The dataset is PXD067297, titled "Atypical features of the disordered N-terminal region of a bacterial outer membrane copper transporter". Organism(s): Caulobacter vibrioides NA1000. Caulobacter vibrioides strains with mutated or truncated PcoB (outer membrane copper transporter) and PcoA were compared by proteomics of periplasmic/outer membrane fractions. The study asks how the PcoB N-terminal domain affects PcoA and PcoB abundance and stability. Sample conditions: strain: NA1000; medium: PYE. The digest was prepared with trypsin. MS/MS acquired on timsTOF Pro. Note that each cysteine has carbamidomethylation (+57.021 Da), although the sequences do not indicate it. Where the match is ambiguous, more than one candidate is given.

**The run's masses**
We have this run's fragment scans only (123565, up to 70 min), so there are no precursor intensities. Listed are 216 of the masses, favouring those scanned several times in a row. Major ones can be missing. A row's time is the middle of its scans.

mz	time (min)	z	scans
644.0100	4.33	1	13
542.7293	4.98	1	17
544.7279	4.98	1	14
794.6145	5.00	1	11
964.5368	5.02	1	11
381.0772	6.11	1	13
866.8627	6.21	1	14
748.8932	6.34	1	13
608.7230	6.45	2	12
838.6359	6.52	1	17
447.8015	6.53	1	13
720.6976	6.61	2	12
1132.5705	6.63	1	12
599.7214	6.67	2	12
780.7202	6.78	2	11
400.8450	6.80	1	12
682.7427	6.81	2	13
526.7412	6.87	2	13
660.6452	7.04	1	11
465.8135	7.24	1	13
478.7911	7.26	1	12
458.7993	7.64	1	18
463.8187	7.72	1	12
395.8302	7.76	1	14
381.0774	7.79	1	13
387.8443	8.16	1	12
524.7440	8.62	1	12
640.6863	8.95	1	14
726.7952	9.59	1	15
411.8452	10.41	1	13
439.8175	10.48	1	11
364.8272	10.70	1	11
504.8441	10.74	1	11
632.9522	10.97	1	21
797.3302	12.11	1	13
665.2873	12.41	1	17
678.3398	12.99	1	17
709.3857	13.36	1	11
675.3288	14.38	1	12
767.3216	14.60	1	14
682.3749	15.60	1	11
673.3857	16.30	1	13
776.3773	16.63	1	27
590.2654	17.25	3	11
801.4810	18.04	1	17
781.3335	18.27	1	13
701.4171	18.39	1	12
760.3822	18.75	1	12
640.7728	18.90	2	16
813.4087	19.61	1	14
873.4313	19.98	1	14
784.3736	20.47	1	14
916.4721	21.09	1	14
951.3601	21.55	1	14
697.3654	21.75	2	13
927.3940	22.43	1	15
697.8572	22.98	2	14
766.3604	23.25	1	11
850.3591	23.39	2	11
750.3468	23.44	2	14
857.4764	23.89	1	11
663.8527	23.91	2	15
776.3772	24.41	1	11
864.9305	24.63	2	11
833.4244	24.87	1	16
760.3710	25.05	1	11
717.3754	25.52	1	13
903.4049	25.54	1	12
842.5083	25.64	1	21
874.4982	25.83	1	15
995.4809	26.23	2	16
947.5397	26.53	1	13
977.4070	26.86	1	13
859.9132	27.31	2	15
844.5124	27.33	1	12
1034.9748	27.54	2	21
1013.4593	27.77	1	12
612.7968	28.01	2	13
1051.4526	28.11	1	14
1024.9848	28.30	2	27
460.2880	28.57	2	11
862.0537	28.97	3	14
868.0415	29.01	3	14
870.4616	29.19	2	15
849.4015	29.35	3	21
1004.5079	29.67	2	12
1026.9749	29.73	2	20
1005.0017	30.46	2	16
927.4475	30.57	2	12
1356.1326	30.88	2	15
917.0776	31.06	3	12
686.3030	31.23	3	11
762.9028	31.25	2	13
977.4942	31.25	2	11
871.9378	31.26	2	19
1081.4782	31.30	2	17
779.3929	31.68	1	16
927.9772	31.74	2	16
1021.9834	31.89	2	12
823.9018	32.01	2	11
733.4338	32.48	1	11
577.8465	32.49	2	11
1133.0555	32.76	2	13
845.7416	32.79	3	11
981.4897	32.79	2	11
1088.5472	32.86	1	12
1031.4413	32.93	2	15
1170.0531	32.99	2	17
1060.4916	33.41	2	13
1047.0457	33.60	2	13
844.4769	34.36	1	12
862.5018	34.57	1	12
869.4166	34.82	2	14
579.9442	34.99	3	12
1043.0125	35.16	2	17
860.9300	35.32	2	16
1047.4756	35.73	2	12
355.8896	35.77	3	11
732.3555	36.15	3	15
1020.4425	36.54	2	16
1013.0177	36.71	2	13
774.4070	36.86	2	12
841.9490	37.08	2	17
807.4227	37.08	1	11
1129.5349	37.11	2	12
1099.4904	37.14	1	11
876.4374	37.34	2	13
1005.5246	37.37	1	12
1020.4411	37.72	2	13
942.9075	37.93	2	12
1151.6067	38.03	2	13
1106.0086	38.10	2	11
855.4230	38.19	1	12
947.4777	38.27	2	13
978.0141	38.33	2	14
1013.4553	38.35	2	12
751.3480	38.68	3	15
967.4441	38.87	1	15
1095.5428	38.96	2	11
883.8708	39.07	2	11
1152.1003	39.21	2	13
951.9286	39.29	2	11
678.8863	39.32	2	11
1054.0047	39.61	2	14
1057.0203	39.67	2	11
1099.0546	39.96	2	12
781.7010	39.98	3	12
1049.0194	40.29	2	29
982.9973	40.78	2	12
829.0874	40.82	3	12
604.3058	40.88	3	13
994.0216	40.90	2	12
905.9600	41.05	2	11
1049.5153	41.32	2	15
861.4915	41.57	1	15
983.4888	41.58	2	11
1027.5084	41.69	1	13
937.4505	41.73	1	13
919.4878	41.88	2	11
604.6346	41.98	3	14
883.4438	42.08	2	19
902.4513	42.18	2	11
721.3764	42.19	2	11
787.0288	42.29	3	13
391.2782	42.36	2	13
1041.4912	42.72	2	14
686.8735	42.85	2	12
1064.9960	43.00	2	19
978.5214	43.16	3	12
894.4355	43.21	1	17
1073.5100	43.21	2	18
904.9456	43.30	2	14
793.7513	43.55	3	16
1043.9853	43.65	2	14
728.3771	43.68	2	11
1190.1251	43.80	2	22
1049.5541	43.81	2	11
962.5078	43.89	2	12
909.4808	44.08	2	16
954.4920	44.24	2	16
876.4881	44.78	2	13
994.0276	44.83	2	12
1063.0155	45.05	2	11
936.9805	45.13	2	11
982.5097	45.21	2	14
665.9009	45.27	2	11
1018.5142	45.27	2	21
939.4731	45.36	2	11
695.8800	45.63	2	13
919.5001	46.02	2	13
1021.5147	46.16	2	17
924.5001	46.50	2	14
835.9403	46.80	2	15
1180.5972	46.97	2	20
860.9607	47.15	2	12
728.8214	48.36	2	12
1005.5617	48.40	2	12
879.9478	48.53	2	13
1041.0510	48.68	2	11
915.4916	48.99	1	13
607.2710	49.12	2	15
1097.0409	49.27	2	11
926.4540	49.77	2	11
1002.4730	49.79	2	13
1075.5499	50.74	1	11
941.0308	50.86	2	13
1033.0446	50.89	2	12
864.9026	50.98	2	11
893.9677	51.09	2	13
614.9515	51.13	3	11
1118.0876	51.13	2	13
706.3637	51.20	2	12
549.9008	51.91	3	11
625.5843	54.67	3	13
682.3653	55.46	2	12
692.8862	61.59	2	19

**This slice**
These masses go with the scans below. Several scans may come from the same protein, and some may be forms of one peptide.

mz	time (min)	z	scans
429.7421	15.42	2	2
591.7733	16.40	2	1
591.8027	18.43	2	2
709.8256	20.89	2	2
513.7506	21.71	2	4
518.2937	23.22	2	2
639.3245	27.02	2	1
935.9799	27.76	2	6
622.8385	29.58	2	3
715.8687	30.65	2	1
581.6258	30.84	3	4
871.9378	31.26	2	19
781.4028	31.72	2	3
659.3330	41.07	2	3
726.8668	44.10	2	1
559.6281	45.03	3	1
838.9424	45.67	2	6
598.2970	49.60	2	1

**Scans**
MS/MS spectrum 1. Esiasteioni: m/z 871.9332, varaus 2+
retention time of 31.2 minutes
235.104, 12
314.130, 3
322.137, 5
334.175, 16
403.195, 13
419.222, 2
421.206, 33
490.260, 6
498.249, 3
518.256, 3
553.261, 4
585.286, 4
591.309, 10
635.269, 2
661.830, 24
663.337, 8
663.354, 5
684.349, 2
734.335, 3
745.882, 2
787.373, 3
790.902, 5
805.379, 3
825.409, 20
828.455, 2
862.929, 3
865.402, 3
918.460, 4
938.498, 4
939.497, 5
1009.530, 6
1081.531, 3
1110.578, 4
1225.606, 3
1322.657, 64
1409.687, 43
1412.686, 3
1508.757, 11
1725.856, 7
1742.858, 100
Rank 1: YAVSPDTAIYATATGNK 99%
From: Beta-barrel porin type 2 (CCNA_00162, A0A0H3C3X1)
Peaks accounted for: y4 419.222; y5 490.260; y6 591.309; y8 825.409; y9 938.498; y10 1009.530; y11 1110.578; y12 1225.606; y13 1322.657; y13++ 661.830; y14 1409.687; y15 1508.757; b2 235.104; b3 334.175; b4 421.206; b5 518.256; b7 734.335; b8 805.379; b9 918.460; b10 1081.531; y15-H2O++ 745.882; b4-H2O 403.195; b8-H2O 787.373; parent-H2O++ 862.929; parent 1742.858; y9 iso1 939.497

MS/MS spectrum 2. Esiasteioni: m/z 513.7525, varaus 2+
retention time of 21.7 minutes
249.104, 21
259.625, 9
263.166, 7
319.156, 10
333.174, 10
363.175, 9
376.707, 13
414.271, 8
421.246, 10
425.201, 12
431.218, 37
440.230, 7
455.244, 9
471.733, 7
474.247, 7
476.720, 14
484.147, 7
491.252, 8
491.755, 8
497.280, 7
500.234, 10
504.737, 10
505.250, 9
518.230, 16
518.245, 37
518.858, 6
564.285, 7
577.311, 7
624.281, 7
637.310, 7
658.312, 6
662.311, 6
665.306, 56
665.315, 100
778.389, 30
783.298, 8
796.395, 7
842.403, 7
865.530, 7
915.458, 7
Rank 1: HGVSHFITE 90%
From: Succinate dehydrogenase hydrophobic membrane anchor subunit (CCNA_03643, A0A0H3CDM8)
Peaks accounted for: y2 249.104; b5 518.245; b5++ 259.625; b6 665.315; b7 778.389; b8++ 440.230; y4-H2O 491.252; b4-H2O 363.175; b5-H2O 500.234; b8-H2O++ 431.218; parent-H2O++ 504.737; parent-NH3++ 505.250

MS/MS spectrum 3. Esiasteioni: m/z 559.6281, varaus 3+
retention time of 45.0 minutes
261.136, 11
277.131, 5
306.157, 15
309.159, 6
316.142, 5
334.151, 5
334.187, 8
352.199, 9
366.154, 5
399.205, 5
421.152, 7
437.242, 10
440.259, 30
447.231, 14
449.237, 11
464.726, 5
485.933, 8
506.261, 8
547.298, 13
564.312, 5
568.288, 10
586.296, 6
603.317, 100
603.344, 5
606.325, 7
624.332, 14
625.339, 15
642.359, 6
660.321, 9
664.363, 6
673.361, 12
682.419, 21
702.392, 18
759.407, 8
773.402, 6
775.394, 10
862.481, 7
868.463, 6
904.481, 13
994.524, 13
Rank 1: WFPTQLTTVGVNASR 90%
From: Beta-barrel porin type 2 (CCNA_00162, A0A0H3C3X1)
Peaks accounted for: y4 447.231; y6 603.317; y7 702.392; y9 904.481; b2 334.151; b5 660.321; b6 773.402; y6-NH3 586.296; y11-H2O++ 564.312; b2-H2O 316.142; a2 306.157

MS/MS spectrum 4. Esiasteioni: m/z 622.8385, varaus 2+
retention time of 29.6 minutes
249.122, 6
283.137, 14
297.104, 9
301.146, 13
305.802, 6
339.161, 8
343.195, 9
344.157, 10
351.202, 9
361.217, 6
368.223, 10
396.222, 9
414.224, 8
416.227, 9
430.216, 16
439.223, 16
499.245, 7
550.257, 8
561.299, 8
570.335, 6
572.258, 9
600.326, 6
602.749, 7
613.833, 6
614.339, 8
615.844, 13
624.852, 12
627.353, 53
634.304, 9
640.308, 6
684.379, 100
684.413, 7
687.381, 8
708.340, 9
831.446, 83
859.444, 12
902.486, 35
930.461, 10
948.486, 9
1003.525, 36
Rank 1: GAITAFGGPVQAR 99%
From: Phosphonates import ATP-binding protein PhnC (phnC, Q9AB70)
Peaks accounted for: y5 570.335; y6 627.353; y7 684.379; y8 831.446; y8++ 416.227; y9 902.486; y10 1003.525; b4 343.195; b6 561.299; b5-H2O 396.222; b7-H2O 600.326; parent-H2O++ 613.833; parent-NH3++ 614.339

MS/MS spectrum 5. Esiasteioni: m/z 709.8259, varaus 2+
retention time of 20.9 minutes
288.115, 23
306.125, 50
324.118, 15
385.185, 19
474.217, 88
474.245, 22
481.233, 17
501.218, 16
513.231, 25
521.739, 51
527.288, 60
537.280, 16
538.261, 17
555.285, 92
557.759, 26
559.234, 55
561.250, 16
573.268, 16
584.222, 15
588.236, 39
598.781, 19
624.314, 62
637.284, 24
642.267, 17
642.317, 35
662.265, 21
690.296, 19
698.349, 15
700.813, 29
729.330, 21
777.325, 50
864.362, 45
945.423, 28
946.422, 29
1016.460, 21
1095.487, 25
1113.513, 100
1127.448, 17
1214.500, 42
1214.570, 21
Rank 1: AGQGAGLSSTDPATGE 90%
From: N-succinylglutamate 5-semialdehyde dehydrogenase 2 (astD2, Q9A7W2)
Peaks accounted for: y3 306.125; y5 474.217; y7 690.296; y8 777.325; y9 864.362; b5 385.185; b7 555.285; b8 642.317; b11 945.423; b13 1113.513; b14 1214.570; y3-H2O 288.115; y11-H2O 1016.460; b7-H2O 537.280; b7-NH3 538.261; b8-H2O 624.314; b13-H2O 1095.487; a7 527.288; parent-H2O++ 700.813; b11 iso1 946.422

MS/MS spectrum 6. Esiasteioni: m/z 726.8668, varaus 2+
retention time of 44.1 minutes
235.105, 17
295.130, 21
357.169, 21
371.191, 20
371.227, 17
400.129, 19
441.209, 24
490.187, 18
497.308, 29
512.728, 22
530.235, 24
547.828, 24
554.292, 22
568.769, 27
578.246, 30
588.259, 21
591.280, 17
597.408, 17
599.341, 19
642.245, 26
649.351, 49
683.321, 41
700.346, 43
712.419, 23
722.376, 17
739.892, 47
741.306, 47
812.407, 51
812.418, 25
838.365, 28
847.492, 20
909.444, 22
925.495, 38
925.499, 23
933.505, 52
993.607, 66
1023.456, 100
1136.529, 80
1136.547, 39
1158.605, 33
Rank 1: EKLIDIYGPEFE 65%
From: Phosphonates import ATP-binding protein PhnC (phnC, Q9AB70), if the peptide is right
Peaks accounted for: y2 295.130; y5 578.246; y6 741.306; b3 371.227; b5 599.341; b6 712.419; b10 1158.605

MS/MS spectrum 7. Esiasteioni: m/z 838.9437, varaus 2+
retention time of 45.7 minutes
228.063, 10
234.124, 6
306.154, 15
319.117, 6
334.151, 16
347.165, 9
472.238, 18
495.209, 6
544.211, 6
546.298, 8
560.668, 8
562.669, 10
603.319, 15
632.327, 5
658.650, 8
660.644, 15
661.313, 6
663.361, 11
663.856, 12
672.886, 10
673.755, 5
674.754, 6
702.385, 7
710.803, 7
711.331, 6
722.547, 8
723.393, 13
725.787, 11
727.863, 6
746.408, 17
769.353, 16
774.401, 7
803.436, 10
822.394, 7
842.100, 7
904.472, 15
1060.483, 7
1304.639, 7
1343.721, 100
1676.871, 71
The same neutral mass as scan 3, at another charge. Shared peaks include scan 3's b2, y6, y7 and y9.
Rank 1: WFPTQLTTVGVNASR 90%
From: Beta-barrel porin type 2 (CCNA_00162, A0A0H3C3X1)
Peaks accounted for: y5 546.298; y6 603.319; y7 702.385; y8 803.436; y9 904.472; y13 1343.721; b2 334.151; y13-H2O++ 663.361; y13-NH3++ 663.856; parent 1676.871

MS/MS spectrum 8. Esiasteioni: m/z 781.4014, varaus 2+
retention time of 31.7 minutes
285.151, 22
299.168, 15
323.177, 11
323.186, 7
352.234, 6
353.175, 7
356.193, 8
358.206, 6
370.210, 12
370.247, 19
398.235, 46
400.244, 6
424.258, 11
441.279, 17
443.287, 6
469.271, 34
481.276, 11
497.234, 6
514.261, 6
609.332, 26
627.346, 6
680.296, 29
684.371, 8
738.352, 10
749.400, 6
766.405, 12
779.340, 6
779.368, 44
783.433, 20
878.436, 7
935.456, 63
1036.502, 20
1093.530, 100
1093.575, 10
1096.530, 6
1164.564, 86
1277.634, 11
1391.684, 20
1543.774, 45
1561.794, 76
Rank 1: VANIAGTGVVDQDFR 99%
From: Beta-barrel porin type 2 (CCNA_00162, A0A0H3C3X1)
Peaks accounted for: y5 680.296; y6 779.368; y7 878.436; y8 935.456; y9 1036.502; y10 1093.530; y11 1164.564; y12 1277.634; y13 1391.684; b3 285.151; b4 398.235; b5 469.271; b7 627.346; b8 684.371; b9 783.433; b7-H2O 609.332; b9-NH3 766.405; a4 370.247; a5 441.279; parent 1561.794; internal ANI 299.168; internal NIAG 356.193; internal ANIA 370.210

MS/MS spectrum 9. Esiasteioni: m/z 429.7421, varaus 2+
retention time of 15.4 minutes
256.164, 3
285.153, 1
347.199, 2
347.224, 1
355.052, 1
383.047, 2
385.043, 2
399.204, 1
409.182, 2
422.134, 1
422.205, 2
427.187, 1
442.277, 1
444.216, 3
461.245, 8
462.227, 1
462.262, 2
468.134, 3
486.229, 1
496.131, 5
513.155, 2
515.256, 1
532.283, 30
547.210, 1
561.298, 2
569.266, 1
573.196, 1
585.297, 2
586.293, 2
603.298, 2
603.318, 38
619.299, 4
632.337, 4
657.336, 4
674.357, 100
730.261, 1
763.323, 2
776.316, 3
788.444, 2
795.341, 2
Rank 1: ALAAANATR 99%
From: N-succinylglutamate 5-semialdehyde dehydrogenase 2 (astD2, Q9A7W2)
Peaks accounted for: y3 347.199; y4 461.245; y5 532.283; y6 603.318; y7 674.357; b3 256.164; y4-NH3 444.216; y5-NH3 515.256; y6-NH3 586.293; y7-NH3 657.336

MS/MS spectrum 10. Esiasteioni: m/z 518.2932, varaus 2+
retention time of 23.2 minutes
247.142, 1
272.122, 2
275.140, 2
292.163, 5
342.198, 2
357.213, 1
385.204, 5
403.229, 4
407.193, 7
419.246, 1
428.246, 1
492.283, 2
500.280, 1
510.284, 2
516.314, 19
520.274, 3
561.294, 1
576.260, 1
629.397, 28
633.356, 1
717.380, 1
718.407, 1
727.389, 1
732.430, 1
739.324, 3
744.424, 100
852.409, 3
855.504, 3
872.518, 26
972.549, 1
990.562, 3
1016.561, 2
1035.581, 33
Rank 1: YKDILVER 99%
From: N-succinylglutamate 5-semialdehyde dehydrogenase 2 (astD2, Q9A7W2)
Peaks accounted for: y3 403.229; y4 516.314; y5 629.397; y6 744.424; y7 872.518; b2 292.163; b3 407.193; b4 520.274; b5 633.356; b6 732.430; y6-NH3 727.389; y7-NH3++ 428.246; b2-NH3 275.140; a4 492.283; parent 1035.581; internal KDI 357.213

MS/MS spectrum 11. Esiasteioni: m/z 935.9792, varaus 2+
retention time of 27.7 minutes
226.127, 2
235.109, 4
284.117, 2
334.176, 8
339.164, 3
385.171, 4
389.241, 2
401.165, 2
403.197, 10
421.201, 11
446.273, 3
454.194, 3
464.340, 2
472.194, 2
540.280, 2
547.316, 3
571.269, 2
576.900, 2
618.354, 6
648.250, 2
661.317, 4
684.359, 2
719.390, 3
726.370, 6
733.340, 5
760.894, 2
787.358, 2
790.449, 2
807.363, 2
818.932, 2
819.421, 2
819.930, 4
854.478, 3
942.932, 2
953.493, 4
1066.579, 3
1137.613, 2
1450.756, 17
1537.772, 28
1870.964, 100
Relative to scan 1, the neutral mass is about 128.09 Da heavier. The peaks in common include that scan's b2, b3 and b4. Shifted by that mass: scan 1's y4 to 547.316 (y5 here), y5 to 618.354 (y6 here), y6 to 719.390 (y7 here), y8 to 953.493 (y9 here), y9 to 1066.579 (y10 here).
Rank 1: YAVSPDTAIYATATGNKK 99%
From: Beta-barrel porin type 2 (CCNA_00162, A0A0H3C3X1)
Peaks accounted for: y3 389.241; y4 446.273; y5 547.316; y6 618.354; y7 719.390; y8 790.449; y9 953.493; y10 1066.579; y11 1137.613; y14 1450.756; y15 1537.772; y16++ 818.932; b2 235.109; b3 334.176; b4 421.201; y15-NH3++ 760.894; b4-H2O 403.197; b8-H2O 787.358; internal PDTA 385.171; internal SPDT 401.165; internal PDTAIY 661.317

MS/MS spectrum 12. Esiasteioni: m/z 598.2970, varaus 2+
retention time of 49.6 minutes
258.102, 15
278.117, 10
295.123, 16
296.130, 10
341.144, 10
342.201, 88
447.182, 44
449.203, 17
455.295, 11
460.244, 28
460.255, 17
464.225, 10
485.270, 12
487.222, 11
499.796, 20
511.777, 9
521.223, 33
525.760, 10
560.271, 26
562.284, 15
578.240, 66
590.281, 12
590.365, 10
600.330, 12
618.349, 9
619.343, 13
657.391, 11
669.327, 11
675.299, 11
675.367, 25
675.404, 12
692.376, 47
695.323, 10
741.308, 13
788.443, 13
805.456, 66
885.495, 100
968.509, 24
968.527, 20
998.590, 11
Rank 1: LIDIYGPEFE 85%
From: Phosphonates import ATP-binding protein PhnC (phnC, Q9AB70)
Peaks accounted for: y4 521.223; y5 578.240; y6 741.308; b3 342.201; b5 618.349; b6 675.367; b5-H2O 600.330; internal DIYG 449.203

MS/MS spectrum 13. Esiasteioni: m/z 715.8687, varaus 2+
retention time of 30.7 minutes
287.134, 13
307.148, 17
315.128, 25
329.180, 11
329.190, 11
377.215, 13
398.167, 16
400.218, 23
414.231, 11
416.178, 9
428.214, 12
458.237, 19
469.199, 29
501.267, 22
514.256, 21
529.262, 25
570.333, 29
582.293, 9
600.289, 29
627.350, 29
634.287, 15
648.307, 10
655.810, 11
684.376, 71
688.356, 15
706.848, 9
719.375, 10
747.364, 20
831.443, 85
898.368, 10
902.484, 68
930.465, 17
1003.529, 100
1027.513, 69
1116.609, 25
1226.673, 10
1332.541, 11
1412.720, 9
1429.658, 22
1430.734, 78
Against scan 4, this peptide measures about 186.06 Da heavier. Shared peaks include scan 4's y5, y6, y7, y8, y9 and y10. Shifted by that mass: scan 4's b4 to 529.262 (b6 here), b6 to 747.364 (b8 here).
Rank 1: GEGAITAFGGPVQAR 99%
From: Phosphonates import ATP-binding protein PhnC (phnC, Q9AB70)
Peaks accounted for: y5 570.333; y6 627.350; y7 684.376; y8 831.443; y9 902.484; y10 1003.529; y11 1116.609; b4 315.128; b5 428.214; b6 529.262; b8 747.364; a4 287.134; a5 400.218; a6 501.267; parent 1430.734

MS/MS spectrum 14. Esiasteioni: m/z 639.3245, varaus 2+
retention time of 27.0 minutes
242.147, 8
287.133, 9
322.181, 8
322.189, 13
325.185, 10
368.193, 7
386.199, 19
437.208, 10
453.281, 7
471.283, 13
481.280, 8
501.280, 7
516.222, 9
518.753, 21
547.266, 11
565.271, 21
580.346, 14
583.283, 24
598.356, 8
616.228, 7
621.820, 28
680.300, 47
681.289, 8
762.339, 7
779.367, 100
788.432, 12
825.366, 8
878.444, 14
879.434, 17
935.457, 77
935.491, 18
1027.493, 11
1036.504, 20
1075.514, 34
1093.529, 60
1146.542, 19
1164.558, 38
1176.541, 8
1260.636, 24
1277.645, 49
Compared with scan 8, the neutral mass is about 284.15 Da lighter. Shared peaks include scan 8's y5, y6, y7, y8, y9, y10 and y11.
Rank 1: IAGTGVVDQDFR 99%
From: Beta-barrel porin type 2 (CCNA_00162, A0A0H3C3X1)
Peaks accounted for: y2 322.189; y3 437.208; y4 565.271; y5 680.300; y6 779.367; y7 878.444; y8 935.457; y9 1036.504; y9++ 518.753; y10 1093.529; y10++ 547.266; y11 1164.558; b3 242.147; b7 598.356; y6-NH3 762.339; y10-H2O 1075.514; y11-H2O 1146.542; b4-H2O 325.185; b6-H2O 481.280; b7-H2O 580.346; parent 1277.645; internal AGTG 287.133

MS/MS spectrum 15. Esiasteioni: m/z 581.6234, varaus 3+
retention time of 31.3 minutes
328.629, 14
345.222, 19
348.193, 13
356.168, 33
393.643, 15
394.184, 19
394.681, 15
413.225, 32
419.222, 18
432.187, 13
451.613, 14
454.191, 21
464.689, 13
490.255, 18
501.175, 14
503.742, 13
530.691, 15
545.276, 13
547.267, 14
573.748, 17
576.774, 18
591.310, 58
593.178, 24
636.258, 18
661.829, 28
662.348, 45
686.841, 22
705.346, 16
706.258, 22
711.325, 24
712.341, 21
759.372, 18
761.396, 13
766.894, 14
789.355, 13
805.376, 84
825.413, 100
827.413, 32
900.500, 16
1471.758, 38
Same neutral mass as scan 1, in a different charge state and at about the same time. Shared peaks include scan 1's b8, y4, y5, y6, y8 and y13++.
Rank 1: YAVSPDTAIYATATGNK 99%
From: Beta-barrel porin type 2 (CCNA_00162, A0A0H3C3X1)
Peaks accounted for: y4 419.222; y5 490.255; y6 591.310; y7 662.348; y8 825.413; y13++ 661.829; y14++ 705.346; b8 805.376; internal AIY 348.193

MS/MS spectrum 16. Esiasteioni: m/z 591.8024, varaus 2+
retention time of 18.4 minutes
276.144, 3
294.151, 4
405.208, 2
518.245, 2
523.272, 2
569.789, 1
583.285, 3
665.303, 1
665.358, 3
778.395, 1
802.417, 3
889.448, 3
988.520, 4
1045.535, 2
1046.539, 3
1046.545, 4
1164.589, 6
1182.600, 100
Relative to scan 2, this peptide measures about 156.10 Da heavier. Shared peaks include that scan's b5 and b7. Shifted by that mass: scan 2's y2 to 405.208 (y3 here).
Rank 1: HGVSHFITER 99%
From: Succinate dehydrogenase hydrophobic membrane anchor subunit (CCNA_03643, A0A0H3CDM8)
Peaks accounted for: y3 405.208; y5 665.358; y6 802.417; y7 889.448; y8 988.520; y9 1045.535; y9++ 523.272; b3 294.151; b5 518.245; b7 778.395; b3-H2O 276.144; parent-NH3++ 583.285; parent 1182.600; y9 iso1 1046.539

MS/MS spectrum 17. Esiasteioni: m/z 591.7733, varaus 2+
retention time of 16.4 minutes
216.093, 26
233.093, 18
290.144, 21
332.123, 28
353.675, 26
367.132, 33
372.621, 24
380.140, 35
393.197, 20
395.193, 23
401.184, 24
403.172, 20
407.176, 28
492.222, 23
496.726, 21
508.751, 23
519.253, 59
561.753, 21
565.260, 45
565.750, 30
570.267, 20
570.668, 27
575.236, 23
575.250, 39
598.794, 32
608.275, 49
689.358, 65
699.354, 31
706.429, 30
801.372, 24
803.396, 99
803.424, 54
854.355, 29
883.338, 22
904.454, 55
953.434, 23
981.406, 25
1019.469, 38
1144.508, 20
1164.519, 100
Rank 1: YDTNVATQDR 99%
From: Beta-barrel porin type 2 (CCNA_00162, A0A0H3C3X1)
Peaks accounted for: y2 290.144; y4 519.253; y6 689.358; y7 803.396; y8 904.454; y9 1019.469; b3 380.140; y3-NH3 401.184; y7-H2O++ 393.197; b5-H2O 575.250

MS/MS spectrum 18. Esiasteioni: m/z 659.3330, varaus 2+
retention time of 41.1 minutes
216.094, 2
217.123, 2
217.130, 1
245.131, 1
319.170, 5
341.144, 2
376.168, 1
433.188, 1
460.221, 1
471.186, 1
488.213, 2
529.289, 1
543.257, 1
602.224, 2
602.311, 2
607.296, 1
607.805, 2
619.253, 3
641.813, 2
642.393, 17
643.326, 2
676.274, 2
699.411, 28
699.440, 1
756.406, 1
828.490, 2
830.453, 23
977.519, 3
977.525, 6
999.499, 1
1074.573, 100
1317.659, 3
Rank 1: NEPFMGPLISGR 99%
From: N-succinylglutamate 5-semialdehyde dehydrogenase 2 (astD2, Q9A7W2)
Peaks accounted for: y3 319.170; y6 642.393; y7 699.411; y8 830.453; y9 977.525; y10 1074.573; y11++ 602.311; b3 341.144; b4 488.213; b5 619.253; b6 676.274; b9 999.499; b4-NH3 471.186; b5-NH3 602.224; a4 460.221; parent 1317.659; internal PFM 376.168; internal PFMG 433.188; internal PFMGPL 643.326

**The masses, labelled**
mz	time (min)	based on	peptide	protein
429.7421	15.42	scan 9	ALAAANATR	astD2
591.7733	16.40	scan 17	YDTNVATQDR	Beta-barrel porin type 2 (A0A0H3C3X1)
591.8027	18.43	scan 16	HGVSHFITER	Succinate dehydrogenase hydrophobic membrane anchor subunit (A0A0H3CDM8)
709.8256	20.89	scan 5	AGQGAGLSSTDPATGE	astD2
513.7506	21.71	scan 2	HGVSHFITE	Succinate dehydrogenase hydrophobic membrane anchor subunit (A0A0H3CDM8)
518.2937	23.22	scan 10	YKDILVER	astD2
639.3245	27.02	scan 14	IAGTGVVDQDFR	Beta-barrel porin type 2 (A0A0H3C3X1)
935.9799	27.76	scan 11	YAVSPDTAIYATATGNKK	Beta-barrel porin type 2 (A0A0H3C3X1)
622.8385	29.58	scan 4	GAITAFGGPVQAR	phnC
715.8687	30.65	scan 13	GEGAITAFGGPVQAR	phnC
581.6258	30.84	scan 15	YAVSPDTAIYATATGNK	Beta-barrel porin type 2 (A0A0H3C3X1)
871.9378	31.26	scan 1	YAVSPDTAIYATATGNK	Beta-barrel porin type 2 (A0A0H3C3X1)
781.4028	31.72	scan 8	VANIAGTGVVDQDFR	Beta-barrel porin type 2 (A0A0H3C3X1)
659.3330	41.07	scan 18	NEPFMGPLISGR	astD2
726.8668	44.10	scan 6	EKLIDIYGPEFE (uncertain)	phnC, if the peptide is right
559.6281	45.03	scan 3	WFPTQLTTVGVNASR	Beta-barrel porin type 2 (A0A0H3C3X1)
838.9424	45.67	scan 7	WFPTQLTTVGVNASR	Beta-barrel porin type 2 (A0A0H3C3X1)
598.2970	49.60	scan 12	LIDIYGPEFE	phnC

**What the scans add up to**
- Scans 1, 3, 7, 8, 11, 14, 15 and 17: 6 peptides of Beta-barrel porin type 2 (CCNA_00162, A0A0H3C3X1). These scans cover residues 200-214, 227-244, 246-255 and 306-320 of its 422 residues.
- Scans 2 and 16: 2 peptides of Succinate dehydrogenase hydrophobic membrane anchor subunit (CCNA_03643, A0A0H3CDM8). These scans cover residues 39-48 of its 151 residues.
- Scans 4, 12 and 13: 3 peptides of Phosphonates import ATP-binding protein PhnC (phnC, Q9AB70). These scans cover residues 61-75 and 246-255 of its 264 residues. Scan 6 may belong here too.
- Scans 5, 9, 10 and 18: 4 peptides of N-succinylglutamate 5-semialdehyde dehydrogenase 2 (astD2, Q9A7W2). These scans cover residues 13-28, 70-77, 316-327 and 391-399 of its 485 residues.